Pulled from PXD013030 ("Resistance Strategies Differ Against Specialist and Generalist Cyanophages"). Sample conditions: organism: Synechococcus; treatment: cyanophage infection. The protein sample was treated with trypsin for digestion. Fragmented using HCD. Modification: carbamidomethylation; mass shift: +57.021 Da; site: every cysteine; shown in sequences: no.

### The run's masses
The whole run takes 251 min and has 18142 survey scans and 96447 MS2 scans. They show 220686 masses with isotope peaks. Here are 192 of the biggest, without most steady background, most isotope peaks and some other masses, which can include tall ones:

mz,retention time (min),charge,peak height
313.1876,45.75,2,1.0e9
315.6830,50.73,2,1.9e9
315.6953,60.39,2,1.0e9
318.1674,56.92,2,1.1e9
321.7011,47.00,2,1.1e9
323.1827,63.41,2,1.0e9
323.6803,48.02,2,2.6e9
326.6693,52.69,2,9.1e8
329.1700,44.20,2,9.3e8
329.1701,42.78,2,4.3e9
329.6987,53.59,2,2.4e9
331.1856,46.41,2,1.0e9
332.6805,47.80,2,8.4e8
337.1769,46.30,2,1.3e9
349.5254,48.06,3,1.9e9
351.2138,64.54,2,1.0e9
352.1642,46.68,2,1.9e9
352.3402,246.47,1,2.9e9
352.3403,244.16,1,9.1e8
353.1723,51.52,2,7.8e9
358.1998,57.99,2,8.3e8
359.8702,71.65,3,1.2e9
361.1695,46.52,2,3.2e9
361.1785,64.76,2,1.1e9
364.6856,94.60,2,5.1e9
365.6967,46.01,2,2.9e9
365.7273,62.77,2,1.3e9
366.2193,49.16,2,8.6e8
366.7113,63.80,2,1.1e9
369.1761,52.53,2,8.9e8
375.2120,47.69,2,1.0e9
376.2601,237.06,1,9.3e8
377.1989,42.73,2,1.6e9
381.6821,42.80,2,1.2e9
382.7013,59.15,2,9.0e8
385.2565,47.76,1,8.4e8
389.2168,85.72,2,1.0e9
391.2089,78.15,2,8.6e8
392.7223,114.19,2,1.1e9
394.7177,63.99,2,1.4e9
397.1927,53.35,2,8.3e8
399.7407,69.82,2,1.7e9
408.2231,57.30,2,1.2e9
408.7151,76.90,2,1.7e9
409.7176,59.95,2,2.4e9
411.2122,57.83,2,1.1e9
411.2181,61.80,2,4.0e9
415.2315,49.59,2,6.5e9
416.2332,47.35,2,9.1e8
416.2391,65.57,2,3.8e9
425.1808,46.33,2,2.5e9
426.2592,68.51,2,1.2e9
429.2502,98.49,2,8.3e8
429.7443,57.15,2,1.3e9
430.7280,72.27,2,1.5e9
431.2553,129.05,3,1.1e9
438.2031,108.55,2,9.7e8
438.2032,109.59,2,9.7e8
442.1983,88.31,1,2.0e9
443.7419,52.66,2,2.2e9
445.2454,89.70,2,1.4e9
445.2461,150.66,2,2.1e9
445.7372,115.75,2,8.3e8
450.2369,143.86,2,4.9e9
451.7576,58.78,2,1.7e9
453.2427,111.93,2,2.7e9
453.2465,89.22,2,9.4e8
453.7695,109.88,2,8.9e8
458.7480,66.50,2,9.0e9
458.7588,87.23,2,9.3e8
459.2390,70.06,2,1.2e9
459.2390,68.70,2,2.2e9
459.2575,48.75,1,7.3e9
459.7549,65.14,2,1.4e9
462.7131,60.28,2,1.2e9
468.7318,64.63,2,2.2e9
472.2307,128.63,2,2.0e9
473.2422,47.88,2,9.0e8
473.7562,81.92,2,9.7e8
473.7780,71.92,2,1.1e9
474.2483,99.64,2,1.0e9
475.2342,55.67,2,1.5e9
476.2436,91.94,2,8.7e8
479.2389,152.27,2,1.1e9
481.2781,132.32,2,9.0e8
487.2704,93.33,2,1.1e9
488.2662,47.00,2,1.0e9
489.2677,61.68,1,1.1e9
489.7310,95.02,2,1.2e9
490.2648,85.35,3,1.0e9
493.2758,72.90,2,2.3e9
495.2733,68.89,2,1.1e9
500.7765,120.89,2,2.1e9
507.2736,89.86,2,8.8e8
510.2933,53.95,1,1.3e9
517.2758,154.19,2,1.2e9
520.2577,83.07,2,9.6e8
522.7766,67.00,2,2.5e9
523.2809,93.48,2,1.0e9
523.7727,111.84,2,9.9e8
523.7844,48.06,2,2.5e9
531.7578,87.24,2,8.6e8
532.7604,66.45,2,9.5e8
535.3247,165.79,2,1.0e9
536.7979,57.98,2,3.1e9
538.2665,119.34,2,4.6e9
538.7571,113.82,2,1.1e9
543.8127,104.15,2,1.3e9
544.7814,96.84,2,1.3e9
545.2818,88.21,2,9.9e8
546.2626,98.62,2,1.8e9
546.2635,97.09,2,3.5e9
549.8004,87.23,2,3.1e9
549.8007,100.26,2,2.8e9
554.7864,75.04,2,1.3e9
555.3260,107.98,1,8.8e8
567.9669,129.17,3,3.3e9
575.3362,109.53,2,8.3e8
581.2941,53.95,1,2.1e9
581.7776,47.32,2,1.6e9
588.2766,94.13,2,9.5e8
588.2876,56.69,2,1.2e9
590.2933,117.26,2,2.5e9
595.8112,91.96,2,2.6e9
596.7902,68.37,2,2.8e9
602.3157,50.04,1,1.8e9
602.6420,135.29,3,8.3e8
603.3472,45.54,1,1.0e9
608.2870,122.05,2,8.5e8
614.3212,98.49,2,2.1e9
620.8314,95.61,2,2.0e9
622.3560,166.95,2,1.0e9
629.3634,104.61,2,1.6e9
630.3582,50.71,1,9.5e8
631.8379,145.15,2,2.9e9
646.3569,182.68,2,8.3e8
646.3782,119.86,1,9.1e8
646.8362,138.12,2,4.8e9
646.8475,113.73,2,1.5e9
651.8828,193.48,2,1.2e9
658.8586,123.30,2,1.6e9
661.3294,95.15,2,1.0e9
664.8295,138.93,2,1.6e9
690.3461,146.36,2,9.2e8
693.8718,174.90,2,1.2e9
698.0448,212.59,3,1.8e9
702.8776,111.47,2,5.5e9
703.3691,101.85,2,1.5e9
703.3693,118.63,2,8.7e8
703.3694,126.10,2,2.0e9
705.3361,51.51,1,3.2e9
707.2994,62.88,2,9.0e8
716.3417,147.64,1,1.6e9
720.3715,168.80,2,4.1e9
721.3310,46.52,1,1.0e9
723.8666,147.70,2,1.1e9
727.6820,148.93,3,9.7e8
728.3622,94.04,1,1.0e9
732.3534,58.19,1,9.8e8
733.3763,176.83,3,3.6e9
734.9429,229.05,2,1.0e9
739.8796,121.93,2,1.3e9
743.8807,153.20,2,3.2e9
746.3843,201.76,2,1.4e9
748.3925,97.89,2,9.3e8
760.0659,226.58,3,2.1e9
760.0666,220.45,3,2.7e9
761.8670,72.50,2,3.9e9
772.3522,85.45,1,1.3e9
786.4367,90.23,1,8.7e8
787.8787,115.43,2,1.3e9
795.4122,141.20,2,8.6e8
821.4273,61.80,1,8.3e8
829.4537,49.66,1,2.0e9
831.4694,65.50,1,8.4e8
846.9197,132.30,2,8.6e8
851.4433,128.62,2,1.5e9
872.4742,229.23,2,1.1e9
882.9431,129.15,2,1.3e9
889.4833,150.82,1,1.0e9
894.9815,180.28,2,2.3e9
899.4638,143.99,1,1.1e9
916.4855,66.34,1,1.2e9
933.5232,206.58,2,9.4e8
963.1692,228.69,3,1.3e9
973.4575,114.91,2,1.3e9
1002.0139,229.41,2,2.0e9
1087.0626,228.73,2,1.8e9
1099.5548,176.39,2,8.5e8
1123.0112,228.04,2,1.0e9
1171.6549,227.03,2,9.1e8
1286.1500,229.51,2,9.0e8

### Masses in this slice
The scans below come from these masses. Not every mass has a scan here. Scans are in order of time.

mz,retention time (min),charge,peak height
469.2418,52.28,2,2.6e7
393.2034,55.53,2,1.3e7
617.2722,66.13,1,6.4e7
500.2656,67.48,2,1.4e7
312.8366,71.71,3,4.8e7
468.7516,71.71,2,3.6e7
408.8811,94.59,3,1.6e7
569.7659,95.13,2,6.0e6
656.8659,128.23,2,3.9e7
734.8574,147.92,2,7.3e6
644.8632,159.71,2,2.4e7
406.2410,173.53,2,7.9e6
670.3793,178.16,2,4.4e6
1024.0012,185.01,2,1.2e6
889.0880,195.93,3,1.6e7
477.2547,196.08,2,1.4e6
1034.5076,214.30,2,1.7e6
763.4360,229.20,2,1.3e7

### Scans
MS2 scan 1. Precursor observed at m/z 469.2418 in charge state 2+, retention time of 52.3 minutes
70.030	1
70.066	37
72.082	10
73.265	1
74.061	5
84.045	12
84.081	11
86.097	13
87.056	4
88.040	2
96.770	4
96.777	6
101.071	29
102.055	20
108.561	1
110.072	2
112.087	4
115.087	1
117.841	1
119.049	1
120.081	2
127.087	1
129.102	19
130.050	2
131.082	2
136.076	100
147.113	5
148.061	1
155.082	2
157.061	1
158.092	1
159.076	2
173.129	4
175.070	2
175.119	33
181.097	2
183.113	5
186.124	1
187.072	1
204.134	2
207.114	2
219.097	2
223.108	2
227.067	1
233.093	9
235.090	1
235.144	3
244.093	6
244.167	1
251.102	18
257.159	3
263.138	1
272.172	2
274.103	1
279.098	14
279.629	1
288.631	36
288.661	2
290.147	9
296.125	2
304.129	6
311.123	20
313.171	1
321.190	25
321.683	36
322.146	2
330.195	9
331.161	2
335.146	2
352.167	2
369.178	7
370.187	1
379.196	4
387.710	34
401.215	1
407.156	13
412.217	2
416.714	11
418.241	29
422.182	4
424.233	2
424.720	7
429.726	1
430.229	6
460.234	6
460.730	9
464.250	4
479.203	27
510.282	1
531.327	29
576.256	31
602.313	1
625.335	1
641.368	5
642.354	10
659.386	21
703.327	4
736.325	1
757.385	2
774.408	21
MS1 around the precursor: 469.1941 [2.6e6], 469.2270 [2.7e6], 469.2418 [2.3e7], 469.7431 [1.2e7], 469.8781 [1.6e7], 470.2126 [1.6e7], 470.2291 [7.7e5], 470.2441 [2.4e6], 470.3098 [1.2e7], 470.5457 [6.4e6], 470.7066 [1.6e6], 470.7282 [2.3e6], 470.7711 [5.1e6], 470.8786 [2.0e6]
Fragment ions:
imm. Q-17: 84.05
imm. K-17: 84.08
imm. L/I: 86.10
imm. D: 88.04
imm. Q: 101.07
imm. R-17: 112.09
imm. Y: 136.08
y1-17: 158.09
y1: 175.12
int DQ: 244.09
a2: 251.10
y4-18^2: 257.16
b2: 279.10
y2: 290.15
y5-18^2: 321.19
y5-17^2: 321.68
y5^2: 330.20
y6-17^2: 379.20
y6^2: 387.71
y3-17: 401.22
b3: 407.16
y3: 418.24
p-18^2: 460.23
p-17^2: 460.73
y4: 531.33
y5-18: 641.37
y5-17: 642.35
y5: 659.39
y6-17: 757.39
y6: 774.41
Suggested sequence: YDQIKDR - secure, 99%

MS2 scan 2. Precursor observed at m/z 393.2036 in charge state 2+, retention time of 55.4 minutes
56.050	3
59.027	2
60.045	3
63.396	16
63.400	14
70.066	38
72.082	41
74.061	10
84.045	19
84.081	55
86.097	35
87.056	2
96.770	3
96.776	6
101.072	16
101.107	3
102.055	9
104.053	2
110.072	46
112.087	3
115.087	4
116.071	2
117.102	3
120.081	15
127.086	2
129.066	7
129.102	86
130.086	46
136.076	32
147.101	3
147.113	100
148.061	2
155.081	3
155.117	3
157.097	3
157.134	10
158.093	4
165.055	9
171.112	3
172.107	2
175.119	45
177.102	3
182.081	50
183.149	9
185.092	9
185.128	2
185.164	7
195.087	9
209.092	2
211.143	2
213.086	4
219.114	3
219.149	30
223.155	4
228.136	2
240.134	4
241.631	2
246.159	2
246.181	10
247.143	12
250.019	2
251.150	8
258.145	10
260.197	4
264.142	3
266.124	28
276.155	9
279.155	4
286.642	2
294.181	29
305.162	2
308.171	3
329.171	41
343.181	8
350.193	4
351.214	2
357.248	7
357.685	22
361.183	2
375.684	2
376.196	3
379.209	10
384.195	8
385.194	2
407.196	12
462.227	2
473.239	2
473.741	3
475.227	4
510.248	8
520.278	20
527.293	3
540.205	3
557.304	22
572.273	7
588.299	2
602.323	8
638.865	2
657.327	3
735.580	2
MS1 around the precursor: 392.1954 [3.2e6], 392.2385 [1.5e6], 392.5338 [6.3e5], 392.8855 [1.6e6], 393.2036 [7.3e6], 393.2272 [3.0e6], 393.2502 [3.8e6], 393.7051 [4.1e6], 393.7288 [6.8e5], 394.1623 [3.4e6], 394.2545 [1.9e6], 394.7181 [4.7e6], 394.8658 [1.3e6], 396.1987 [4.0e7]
Fragment ions:
imm. E-18: 84.05
imm. K-17: 84.08
imm. L/I: 86.10
a2: 101.07
imm. K: 101.11
imm. E: 102.06
imm. M: 104.05
imm. H: 110.07
b2: 129.07
y1-18: 129.10
y1-17: 130.09
y1: 147.11
y2-18: 258.15
b3: 266.12
y2: 276.16
int GHL: 308.17
y5^2: 329.17
a4: 351.21
y6^2: 357.69
b4: 379.21
p-18^2: 384.20
y3: 407.20
b5: 510.25
y4: 520.28
Suggested sequence: AGHLMEK - secure, 99%

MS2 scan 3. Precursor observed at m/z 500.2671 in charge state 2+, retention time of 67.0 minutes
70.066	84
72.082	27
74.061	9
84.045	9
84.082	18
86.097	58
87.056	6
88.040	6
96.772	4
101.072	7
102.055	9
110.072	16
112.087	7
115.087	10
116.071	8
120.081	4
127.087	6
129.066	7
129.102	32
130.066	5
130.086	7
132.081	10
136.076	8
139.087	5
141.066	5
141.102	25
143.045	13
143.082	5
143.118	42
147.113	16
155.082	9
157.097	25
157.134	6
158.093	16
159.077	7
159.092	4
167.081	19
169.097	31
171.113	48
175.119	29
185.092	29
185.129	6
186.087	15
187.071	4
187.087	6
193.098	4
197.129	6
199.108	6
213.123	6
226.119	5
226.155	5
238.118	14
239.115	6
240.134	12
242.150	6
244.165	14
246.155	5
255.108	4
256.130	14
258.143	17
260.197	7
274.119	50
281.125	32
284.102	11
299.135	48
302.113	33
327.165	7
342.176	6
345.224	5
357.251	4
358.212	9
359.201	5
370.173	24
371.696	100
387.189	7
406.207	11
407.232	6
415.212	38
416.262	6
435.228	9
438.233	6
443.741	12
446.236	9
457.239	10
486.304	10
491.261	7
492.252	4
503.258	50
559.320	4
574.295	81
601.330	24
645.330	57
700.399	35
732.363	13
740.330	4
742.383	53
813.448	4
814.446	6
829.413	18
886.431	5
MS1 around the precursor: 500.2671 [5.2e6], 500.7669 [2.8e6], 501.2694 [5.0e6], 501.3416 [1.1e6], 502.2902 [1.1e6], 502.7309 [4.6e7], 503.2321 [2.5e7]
Fragment ions: none
Suggested sequence: unidentified

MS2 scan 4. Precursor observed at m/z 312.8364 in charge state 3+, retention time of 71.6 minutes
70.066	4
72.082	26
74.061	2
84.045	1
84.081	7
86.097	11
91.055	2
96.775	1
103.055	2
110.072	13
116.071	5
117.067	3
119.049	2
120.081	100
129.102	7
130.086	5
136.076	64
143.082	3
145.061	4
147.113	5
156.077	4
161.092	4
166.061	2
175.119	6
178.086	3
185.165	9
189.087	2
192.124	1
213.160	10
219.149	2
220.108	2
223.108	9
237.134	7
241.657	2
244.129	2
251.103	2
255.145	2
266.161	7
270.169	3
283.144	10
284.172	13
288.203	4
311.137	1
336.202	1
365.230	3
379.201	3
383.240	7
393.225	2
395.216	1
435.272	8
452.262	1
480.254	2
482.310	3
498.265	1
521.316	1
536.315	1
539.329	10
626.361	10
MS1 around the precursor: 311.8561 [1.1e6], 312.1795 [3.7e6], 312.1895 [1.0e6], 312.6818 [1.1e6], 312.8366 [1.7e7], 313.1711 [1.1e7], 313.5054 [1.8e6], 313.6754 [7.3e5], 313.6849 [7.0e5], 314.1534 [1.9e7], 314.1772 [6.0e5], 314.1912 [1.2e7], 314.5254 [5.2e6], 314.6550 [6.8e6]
Fragment ions:
imm. V: 72.08
y1^2: 74.06
imm. K-17: 84.08
imm. H: 110.07
int SG-28: 117.07
imm. F: 120.08
y1-18: 129.10
y1-17: 130.09
imm. Y: 136.08
int SG: 145.06
y1: 147.11
y3^2: 192.12
int YS-28: 223.11
int VH: 237.13
y4^2: 241.66
int SGV: 244.13
int YS: 251.10
y2-18: 266.16
y5^2: 270.17
a2: 283.14
y2: 284.17
b2: 311.14
int VVH: 336.20
y3-18: 365.23
y3: 383.24
int GVVH: 393.23
y7^2: 395.22
y4: 482.31
y5: 539.33
y6: 626.36
Suggested sequence: FYSGVVHK - secure, 99%

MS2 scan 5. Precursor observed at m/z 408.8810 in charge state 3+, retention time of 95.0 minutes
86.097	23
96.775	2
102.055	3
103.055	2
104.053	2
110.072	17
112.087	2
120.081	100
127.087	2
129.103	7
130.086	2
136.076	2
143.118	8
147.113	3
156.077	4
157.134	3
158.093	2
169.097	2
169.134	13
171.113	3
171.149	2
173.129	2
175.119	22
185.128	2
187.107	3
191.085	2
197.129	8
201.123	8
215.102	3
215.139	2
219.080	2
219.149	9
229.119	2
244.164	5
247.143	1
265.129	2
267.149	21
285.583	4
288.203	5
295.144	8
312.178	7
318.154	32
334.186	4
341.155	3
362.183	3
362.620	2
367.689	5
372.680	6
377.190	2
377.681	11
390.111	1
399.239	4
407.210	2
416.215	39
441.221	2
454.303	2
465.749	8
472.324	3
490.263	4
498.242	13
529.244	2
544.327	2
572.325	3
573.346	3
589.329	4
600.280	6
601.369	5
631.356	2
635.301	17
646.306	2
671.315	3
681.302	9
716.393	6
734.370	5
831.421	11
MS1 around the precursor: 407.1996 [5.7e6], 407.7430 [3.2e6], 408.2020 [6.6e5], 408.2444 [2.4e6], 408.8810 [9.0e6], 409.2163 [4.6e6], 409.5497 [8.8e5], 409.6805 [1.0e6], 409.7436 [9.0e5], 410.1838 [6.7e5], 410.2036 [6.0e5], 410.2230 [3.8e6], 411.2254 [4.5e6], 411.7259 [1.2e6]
Fragment ions:
imm. E: 102.06
imm. H: 110.07
imm. R-17: 112.09
imm. F: 120.08
y1-17: 158.09
int VP-28: 169.13
y1: 175.12
int VP: 197.13
int FV-28: 219.15
int FV: 247.14
a2: 267.15
b2: 295.14
y2: 312.18
y5^2: 318.15
int PVH: 334.19
y6^2: 367.69
y7-18^2: 407.21
y7^2: 416.22
y3: 441.22
y8^2: 465.75
y4: 498.24
b5-18: 572.33
y5: 635.30
y6: 734.37
y7: 831.42
Suggested sequence: FFVPVHGEHR - secure, 99%

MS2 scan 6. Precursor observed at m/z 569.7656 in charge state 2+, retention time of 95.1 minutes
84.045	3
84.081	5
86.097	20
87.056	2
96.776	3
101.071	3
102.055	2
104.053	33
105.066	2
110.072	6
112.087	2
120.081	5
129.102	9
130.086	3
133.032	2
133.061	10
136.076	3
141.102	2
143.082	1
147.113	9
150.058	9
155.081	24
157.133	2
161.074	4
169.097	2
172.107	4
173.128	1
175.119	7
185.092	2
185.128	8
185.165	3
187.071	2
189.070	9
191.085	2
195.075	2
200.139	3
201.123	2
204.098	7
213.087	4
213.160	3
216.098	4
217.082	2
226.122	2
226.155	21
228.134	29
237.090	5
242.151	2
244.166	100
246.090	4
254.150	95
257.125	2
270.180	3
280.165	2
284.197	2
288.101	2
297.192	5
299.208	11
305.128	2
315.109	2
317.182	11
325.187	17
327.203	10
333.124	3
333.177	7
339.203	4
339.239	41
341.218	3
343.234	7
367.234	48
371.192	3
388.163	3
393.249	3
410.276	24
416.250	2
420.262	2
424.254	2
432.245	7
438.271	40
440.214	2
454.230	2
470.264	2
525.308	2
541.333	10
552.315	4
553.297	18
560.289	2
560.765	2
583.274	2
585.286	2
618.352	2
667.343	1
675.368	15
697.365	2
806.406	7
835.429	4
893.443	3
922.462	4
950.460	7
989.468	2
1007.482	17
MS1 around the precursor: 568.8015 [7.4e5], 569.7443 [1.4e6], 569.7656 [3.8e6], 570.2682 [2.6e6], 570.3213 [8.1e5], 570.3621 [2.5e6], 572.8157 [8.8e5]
Fragment ions:
imm. E-18: 84.05
imm. K-17: 84.08
imm. E: 102.06
imm. M: 104.05
y1-18: 129.10
y1-17: 130.09
y1: 147.11
a2: 161.07
b2: 189.07
b3: 246.09
a4: 305.13
b4-18: 315.11
b4: 333.12
y3: 333.18
y4: 432.25
p-18^2: 560.77
y6: 618.35
y7: 675.37
y8: 806.41
y9: 893.44
y10: 950.46
y11-18: 989.47
y11: 1007.48
Suggested sequence: MGGSMGSVVGEK - secure, 99%

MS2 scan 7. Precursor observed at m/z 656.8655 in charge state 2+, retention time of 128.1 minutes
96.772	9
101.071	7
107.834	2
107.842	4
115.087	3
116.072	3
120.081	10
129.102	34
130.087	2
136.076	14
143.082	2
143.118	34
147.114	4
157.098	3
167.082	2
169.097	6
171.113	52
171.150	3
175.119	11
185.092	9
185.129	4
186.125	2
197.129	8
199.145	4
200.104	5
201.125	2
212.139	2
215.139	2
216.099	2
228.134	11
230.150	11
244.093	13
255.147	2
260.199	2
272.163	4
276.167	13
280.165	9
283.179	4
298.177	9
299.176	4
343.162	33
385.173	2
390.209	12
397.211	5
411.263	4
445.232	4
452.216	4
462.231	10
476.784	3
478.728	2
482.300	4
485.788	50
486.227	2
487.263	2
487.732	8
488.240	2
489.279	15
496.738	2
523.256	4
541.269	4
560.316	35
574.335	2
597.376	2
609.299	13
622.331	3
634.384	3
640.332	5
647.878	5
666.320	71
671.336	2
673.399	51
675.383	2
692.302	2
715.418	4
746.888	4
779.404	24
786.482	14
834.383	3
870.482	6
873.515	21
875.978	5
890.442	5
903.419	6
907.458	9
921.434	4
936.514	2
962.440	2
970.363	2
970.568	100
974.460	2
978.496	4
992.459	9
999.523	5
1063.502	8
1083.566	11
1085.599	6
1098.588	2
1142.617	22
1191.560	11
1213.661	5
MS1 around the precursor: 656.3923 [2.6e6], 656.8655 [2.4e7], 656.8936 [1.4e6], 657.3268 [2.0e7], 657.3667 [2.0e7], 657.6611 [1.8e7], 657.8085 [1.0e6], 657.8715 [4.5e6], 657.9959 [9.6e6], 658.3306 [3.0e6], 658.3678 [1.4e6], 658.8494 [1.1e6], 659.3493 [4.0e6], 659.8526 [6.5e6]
Fragment ions:
a2: 143.12
int PS-28: 157.10
int PS-18: 167.08
b2: 171.11
y1: 175.12
int PS: 185.09
int LA: 185.13
int SI: 201.13
int NT: 216.10
b3: 228.13
int AGD: 244.09
y2: 276.17
int PSI-18: 280.17
int PSI: 298.18
b4: 343.16
y3: 390.21
int PSIL: 411.26
y9-18^2: 476.78
int PSILA: 482.30
y9^2: 485.79
y4: 489.28
y5: 560.32
b7: 640.33
y6: 673.40
y7: 786.48
y8: 873.52
y9: 970.57
y10: 1085.60
y11: 1142.62
y12: 1213.66
Suggested sequence: VAGDPSILAVNTR - probable, 95%

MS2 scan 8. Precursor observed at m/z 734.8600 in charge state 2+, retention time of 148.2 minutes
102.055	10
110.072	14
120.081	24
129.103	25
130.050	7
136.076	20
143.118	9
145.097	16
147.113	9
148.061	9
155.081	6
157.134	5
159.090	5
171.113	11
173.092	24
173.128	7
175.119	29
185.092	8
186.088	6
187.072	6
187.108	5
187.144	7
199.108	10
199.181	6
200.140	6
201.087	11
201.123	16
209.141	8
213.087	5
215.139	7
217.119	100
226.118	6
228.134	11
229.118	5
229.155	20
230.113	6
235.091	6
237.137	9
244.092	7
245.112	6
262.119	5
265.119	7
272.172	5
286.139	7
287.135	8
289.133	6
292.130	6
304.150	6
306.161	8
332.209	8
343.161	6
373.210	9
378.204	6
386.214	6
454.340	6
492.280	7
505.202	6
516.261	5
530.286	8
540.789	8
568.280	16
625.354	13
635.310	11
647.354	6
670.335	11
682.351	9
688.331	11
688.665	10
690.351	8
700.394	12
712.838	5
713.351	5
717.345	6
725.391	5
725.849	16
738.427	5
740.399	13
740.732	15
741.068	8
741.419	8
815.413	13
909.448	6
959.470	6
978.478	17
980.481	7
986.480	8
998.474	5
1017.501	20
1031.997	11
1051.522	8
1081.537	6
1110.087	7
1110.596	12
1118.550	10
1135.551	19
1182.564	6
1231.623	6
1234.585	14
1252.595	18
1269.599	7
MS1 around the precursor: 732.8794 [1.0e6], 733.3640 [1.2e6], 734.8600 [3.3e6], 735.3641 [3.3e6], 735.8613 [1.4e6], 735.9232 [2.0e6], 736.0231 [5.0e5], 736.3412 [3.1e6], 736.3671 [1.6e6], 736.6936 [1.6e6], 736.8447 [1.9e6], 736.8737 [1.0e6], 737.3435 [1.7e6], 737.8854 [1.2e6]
Fragment ions:
a1: 102.06
imm. H: 110.07
imm. F: 120.08
a2: 173.09
int AGG: 186.09
y2-18: 199.11
b2: 201.09
y2: 217.12
y3-18: 286.14
y3: 304.15
y4-18: 343.16
b5-18: 516.26
b6: 647.35
y14^2: 670.34
p-18^2: 725.85
b8: 909.45
b9: 980.48
b10: 1051.52
b13-18: 1234.59
b13: 1252.60
Suggested sequence: EAPVHLFDAAGGSPT - secure, 99%

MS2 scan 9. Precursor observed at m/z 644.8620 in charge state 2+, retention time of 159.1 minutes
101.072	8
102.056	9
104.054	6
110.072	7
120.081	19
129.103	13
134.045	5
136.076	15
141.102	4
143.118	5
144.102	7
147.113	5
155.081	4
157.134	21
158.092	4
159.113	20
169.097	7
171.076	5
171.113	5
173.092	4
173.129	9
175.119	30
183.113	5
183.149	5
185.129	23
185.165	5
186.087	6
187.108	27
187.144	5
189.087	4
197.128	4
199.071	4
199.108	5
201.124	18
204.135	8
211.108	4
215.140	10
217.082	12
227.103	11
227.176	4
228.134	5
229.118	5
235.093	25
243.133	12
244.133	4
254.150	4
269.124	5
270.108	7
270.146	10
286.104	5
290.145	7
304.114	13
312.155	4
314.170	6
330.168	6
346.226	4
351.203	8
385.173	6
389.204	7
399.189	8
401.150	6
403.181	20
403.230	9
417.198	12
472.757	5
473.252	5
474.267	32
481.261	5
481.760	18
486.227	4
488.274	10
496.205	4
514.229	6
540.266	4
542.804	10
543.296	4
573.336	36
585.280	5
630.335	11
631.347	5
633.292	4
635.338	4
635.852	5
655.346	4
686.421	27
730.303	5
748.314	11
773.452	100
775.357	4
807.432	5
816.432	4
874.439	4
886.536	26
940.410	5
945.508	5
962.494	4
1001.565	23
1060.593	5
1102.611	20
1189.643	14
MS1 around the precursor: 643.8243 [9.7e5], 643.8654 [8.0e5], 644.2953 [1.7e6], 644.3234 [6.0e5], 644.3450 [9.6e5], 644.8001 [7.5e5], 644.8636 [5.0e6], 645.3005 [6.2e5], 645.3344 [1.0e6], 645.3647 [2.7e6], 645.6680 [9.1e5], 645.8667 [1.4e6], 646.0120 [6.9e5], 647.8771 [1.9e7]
Fragment ions:
int VA-28: 143.12
int AI-28: 157.13
y1-17: 158.09
a2: 159.11
b2-18: 169.10
int ST-18: 171.08
int VA: 171.11
int IS-28: 173.13
y1: 175.12
int IS-18: 183.11
int AI: 185.13
b2: 187.11
int ST: 189.09
int TD-18: 199.07
int IS: 201.12
int TD: 217.08
int DI: 229.12
b3-18: 270.15
int STD-18: 286.10
y2: 290.15
int STD: 304.11
int TDI-18: 312.16
int TDI: 330.17
b4-18: 385.17
b4: 403.18
y3: 403.23
int STDI: 417.20
y4: 474.27
y10-18^2: 542.80
y10-17^2: 543.30
y5: 573.34
p-18^2: 635.85
y6: 686.42
y7: 773.45
y8: 886.54
y9: 1001.57
y10: 1102.61
y11: 1189.64
Suggested sequence: VSTDISLVAIDR - secure, 99%

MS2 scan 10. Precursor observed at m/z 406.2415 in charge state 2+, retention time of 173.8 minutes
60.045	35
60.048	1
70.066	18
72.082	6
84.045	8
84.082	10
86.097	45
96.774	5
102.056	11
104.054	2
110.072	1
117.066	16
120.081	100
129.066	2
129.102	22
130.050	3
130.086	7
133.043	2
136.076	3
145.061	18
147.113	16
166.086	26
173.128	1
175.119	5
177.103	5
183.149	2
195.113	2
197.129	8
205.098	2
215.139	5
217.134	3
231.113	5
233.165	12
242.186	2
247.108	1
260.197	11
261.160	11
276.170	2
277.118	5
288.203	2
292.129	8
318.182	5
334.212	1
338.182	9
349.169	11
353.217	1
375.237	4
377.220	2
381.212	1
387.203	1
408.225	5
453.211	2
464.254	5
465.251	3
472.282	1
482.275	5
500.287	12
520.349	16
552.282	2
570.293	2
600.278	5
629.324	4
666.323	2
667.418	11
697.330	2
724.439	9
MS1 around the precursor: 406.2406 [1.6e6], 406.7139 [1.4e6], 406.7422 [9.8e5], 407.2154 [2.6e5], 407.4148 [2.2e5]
Fragment ions:
a1: 60.05
imm. K-17: 84.08
imm. L/I: 86.10
a2: 117.07
imm. F: 120.08
y1-18: 129.10
y1-17: 130.09
b2: 145.06
y1: 147.11
int GF-28: 177.10
int GF: 205.10
int FL-28: 233.17
y2-18: 242.19
y2: 260.20
int FL: 261.16
b3: 292.13
int GFL: 318.18
y5^2: 334.21
b4-18: 387.20
int FLF: 408.23
int GFLF: 465.25
y4: 520.35
b5: 552.28
y5: 667.42
y6: 724.44
Suggested sequence: SGFLFIK - secure, 98%

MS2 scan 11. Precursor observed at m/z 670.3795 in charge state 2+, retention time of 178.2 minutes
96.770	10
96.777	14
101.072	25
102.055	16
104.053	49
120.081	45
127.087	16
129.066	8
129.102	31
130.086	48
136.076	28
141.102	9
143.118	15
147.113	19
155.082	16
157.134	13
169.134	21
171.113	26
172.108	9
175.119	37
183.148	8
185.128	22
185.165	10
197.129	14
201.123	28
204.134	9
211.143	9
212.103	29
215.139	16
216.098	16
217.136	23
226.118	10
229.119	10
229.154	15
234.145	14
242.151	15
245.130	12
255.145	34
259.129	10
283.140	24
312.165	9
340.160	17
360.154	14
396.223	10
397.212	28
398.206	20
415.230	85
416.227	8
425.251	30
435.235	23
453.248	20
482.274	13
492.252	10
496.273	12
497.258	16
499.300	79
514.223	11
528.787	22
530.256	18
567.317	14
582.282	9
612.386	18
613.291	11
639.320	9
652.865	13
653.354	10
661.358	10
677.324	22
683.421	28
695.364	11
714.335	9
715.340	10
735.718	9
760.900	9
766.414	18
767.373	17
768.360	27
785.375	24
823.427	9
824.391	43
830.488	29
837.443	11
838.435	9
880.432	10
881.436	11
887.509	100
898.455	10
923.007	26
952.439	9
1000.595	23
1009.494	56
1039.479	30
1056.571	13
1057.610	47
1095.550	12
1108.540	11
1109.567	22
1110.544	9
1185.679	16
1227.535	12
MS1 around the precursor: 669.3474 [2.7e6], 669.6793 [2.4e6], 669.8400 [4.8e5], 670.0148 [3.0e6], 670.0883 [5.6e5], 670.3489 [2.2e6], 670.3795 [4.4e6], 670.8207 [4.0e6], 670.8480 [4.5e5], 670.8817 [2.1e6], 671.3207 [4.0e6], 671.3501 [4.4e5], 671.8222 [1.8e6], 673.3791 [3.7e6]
Fragment ions:
imm. F: 120.08
a2: 127.09
b2: 155.08
y1: 175.12
b3: 212.10
int PGA: 226.12
int AGL: 242.15
a4: 255.15
b4: 283.14
a5: 312.17
b5: 340.16
int PGAGL: 396.22
a6: 425.25
b6-18: 435.24
b6: 453.25
y4-17: 482.27
b7-18: 492.25
y4: 499.30
y5: 612.39
b8-18: 639.32
y6: 683.42
y7: 830.49
y8: 887.51
y9: 1000.60
y10: 1057.61
y12: 1185.68
Suggested sequence: GPGAGLGFAIPINR - secure, 99%

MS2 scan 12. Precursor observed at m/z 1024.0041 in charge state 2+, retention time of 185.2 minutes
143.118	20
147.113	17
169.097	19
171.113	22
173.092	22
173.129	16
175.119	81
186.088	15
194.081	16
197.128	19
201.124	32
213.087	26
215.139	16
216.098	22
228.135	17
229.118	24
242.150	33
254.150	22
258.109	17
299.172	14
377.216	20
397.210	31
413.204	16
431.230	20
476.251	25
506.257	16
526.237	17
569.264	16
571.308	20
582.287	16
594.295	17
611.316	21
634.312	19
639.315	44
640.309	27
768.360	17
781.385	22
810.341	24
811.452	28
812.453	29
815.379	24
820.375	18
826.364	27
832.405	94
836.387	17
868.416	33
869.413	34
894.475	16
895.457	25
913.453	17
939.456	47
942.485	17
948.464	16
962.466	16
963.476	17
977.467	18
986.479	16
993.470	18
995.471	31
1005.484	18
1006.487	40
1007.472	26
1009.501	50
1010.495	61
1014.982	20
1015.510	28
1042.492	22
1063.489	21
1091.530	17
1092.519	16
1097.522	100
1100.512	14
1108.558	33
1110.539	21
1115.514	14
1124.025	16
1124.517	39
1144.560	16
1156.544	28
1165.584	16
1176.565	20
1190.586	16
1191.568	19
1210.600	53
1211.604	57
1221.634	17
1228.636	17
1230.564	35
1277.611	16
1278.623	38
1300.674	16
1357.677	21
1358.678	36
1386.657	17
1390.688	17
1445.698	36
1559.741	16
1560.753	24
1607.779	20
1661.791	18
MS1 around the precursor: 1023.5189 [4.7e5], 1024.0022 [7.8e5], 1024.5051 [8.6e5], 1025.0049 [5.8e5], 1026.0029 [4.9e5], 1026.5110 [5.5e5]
Fragment ions:
y1: 175.12
b3-18: 254.15
y3: 377.22
y4: 506.26
y5: 634.31
y6: 781.39
b8: 836.39
y7: 868.42
y7+i: 869.41
y8: 939.46
y9-17: 993.47
y9: 1010.50
p-17^2: 1014.98
y10: 1097.52
y11: 1210.60
y11+i: 1211.60
y12: 1357.68
y12+i: 1358.68
y14: 1559.74
y14+i: 1560.75
Suggested sequence: ASLNTDSFISAASFQETTR at M+1 - favoured, 75% / ASLNTN[+0.9840]SFISAASFQETTR at M+1 - outside chance, 10%

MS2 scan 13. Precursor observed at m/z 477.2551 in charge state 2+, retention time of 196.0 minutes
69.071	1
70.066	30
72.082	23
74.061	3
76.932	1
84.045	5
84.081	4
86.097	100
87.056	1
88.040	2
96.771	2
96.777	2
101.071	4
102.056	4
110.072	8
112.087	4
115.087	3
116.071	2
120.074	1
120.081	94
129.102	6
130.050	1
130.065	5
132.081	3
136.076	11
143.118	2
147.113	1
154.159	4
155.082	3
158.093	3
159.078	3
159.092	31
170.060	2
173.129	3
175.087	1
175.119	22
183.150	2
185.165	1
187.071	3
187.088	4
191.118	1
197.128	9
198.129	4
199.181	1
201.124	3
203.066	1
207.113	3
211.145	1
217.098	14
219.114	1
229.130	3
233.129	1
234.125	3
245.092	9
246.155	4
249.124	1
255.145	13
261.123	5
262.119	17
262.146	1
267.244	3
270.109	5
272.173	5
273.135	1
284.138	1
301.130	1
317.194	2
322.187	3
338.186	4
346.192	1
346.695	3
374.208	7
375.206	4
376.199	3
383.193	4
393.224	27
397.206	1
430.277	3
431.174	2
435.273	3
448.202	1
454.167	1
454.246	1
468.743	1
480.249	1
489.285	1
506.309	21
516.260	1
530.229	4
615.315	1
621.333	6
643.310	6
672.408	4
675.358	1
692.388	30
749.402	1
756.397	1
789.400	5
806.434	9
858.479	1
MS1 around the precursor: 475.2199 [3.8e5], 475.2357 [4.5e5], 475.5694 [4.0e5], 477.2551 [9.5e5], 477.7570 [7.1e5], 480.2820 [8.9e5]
Fragment ions:
imm. L/I: 86.10
imm. N: 87.06
imm. R-17: 112.09
imm. F: 120.08
y1-17: 158.09
imm. W: 159.09
y1: 175.12
int FA-28: 191.12
int FA: 219.11
y2-17: 229.13
a2: 234.13
b2-17: 245.09
y2: 246.16
b2: 262.12
int NW-28: 273.14
int NW: 301.13
y5-17^2: 338.19
y5^2: 346.70
y3-17: 376.20
y3: 393.22
b3-17: 431.17
b3: 448.20
p-17^2: 468.74
y4-17: 489.29
y4: 506.31
y5-17: 675.36
y5: 692.39
y6-17: 789.40
y6: 806.43
Suggested sequence: FNWLFAR - secure, 99%

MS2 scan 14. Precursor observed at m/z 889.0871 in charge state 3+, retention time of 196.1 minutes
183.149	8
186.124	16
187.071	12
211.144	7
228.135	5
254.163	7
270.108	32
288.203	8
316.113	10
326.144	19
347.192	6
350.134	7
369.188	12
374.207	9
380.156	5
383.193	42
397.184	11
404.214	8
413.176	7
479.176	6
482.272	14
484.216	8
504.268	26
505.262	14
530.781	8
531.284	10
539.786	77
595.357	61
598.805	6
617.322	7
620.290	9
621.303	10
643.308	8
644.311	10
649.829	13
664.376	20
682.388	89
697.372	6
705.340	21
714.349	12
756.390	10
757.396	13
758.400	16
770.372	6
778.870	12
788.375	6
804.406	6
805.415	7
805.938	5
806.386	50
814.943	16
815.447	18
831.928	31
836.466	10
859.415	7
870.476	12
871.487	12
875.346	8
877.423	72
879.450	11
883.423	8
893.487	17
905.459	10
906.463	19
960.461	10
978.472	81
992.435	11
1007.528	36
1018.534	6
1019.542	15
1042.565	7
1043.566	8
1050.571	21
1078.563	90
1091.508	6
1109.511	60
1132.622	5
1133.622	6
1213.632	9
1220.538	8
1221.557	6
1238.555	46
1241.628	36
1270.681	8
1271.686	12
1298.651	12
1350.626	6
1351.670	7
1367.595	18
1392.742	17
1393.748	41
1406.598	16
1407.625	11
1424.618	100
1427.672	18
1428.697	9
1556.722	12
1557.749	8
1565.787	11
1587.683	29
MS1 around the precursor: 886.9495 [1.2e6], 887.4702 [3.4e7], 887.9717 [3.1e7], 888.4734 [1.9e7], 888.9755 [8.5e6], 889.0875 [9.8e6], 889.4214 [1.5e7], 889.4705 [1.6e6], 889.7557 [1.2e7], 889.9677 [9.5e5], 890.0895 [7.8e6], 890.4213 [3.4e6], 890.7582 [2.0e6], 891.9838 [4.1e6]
Fragment ions: none
Suggested sequence: not identified

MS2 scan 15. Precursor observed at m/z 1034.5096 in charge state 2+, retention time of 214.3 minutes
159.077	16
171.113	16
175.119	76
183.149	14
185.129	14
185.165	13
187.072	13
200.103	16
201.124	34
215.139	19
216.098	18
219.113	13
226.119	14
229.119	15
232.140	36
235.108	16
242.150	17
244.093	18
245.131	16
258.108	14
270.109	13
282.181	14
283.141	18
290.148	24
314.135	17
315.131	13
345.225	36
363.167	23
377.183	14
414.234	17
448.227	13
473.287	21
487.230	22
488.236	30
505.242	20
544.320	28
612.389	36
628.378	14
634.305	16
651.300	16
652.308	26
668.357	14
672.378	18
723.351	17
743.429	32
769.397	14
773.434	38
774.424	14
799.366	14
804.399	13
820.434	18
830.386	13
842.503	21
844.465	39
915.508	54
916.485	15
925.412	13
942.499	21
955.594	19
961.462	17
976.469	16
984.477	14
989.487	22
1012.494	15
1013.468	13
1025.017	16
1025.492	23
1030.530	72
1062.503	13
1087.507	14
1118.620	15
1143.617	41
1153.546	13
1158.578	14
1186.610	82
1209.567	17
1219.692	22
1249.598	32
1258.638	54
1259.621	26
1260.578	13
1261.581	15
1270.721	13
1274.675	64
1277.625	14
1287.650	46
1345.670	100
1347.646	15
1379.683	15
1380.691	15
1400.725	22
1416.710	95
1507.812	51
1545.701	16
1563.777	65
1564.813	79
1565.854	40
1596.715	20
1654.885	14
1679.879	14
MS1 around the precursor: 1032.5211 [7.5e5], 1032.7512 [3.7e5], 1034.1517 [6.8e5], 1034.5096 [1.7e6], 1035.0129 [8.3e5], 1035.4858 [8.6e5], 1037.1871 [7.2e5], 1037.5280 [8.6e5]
Fragment ions:
y1: 175.12
y2: 232.14
int DAA: 258.11
b3: 290.15
y3: 345.23
int FSQ: 363.17
b4: 377.18
y4: 473.29
b5-18: 487.23
b5: 505.24
y5: 544.32
b6-18: 634.31
b6: 652.31
y6: 672.38
b7: 723.35
y7: 773.43
y8: 844.47
y9: 915.51
b9: 925.41
p-18^2: 1025.49
y10: 1030.53
y11: 1143.62
y12: 1258.64
y13: 1345.67
y14: 1416.71
y15: 1563.78
Suggested sequence: AAFSQFASDLDAATQAQLGR - secure, 99%

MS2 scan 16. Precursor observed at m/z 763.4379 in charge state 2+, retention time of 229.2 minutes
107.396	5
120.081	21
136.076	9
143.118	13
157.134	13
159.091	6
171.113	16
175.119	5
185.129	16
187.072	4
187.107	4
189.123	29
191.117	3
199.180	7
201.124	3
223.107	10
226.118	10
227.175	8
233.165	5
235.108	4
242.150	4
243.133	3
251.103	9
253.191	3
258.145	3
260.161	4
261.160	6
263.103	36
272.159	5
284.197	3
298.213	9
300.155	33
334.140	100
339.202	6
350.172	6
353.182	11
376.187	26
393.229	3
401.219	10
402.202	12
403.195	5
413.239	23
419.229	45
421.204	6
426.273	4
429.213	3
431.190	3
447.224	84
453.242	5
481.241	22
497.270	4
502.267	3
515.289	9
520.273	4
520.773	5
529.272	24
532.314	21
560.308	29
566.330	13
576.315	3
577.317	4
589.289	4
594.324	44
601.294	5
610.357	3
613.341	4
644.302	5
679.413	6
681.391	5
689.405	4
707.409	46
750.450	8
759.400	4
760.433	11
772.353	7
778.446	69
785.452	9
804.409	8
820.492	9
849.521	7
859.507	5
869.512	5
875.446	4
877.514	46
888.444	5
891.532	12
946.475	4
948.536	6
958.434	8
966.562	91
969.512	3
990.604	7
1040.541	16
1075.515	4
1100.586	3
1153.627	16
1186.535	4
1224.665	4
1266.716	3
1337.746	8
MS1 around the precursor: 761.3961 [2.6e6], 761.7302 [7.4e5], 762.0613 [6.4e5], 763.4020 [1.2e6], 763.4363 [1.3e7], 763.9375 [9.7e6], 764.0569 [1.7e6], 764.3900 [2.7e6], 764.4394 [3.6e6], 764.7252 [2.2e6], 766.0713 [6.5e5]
Fragment ions:
imm. F: 120.08
y2-18: 171.11
y2: 189.12
a2: 235.11
y3-18: 242.15
y3: 260.16
b2: 263.10
int LAV: 284.20
int AIL: 298.21
int DAI: 300.16
b3: 334.14
int PPGT: 353.18
int DAIL: 413.24
a4: 419.23
b4-18: 429.21
b4: 447.22
int PPGTGA: 481.24
int PGTGAI: 497.27
a5: 532.31
b5: 560.31
y10: 869.51
y11: 966.56
b10: 969.51
b11: 1040.54
b12: 1153.63
b13: 1266.72
b14: 1337.75
Suggested sequence: FDAILPPGTGAILAVA - secure, 99%

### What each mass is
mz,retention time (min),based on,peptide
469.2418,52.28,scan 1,YDQIKDR
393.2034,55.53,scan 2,AGHLMEK
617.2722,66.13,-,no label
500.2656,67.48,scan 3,no label
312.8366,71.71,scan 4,FYSGVVHK
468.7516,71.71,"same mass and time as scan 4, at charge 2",FYSGVVHK
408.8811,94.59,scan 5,FFVPVHGEHR
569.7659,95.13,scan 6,MGGSMGSVVGEK
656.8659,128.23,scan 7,VAGDPSILAVNTR
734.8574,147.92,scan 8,EAPVHLFDAAGGSPT
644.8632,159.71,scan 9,VSTDISLVAIDR
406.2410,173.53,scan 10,SGFLFIK
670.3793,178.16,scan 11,GPGAGLGFAIPINR
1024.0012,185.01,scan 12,ASLNTDSFISAASFQETTR at M+1 (uncertain)
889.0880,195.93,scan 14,no label
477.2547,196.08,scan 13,FNWLFAR
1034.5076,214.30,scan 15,AAFSQFASDLDAATQAQLGR
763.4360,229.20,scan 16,FDAILPPGTGAILAVA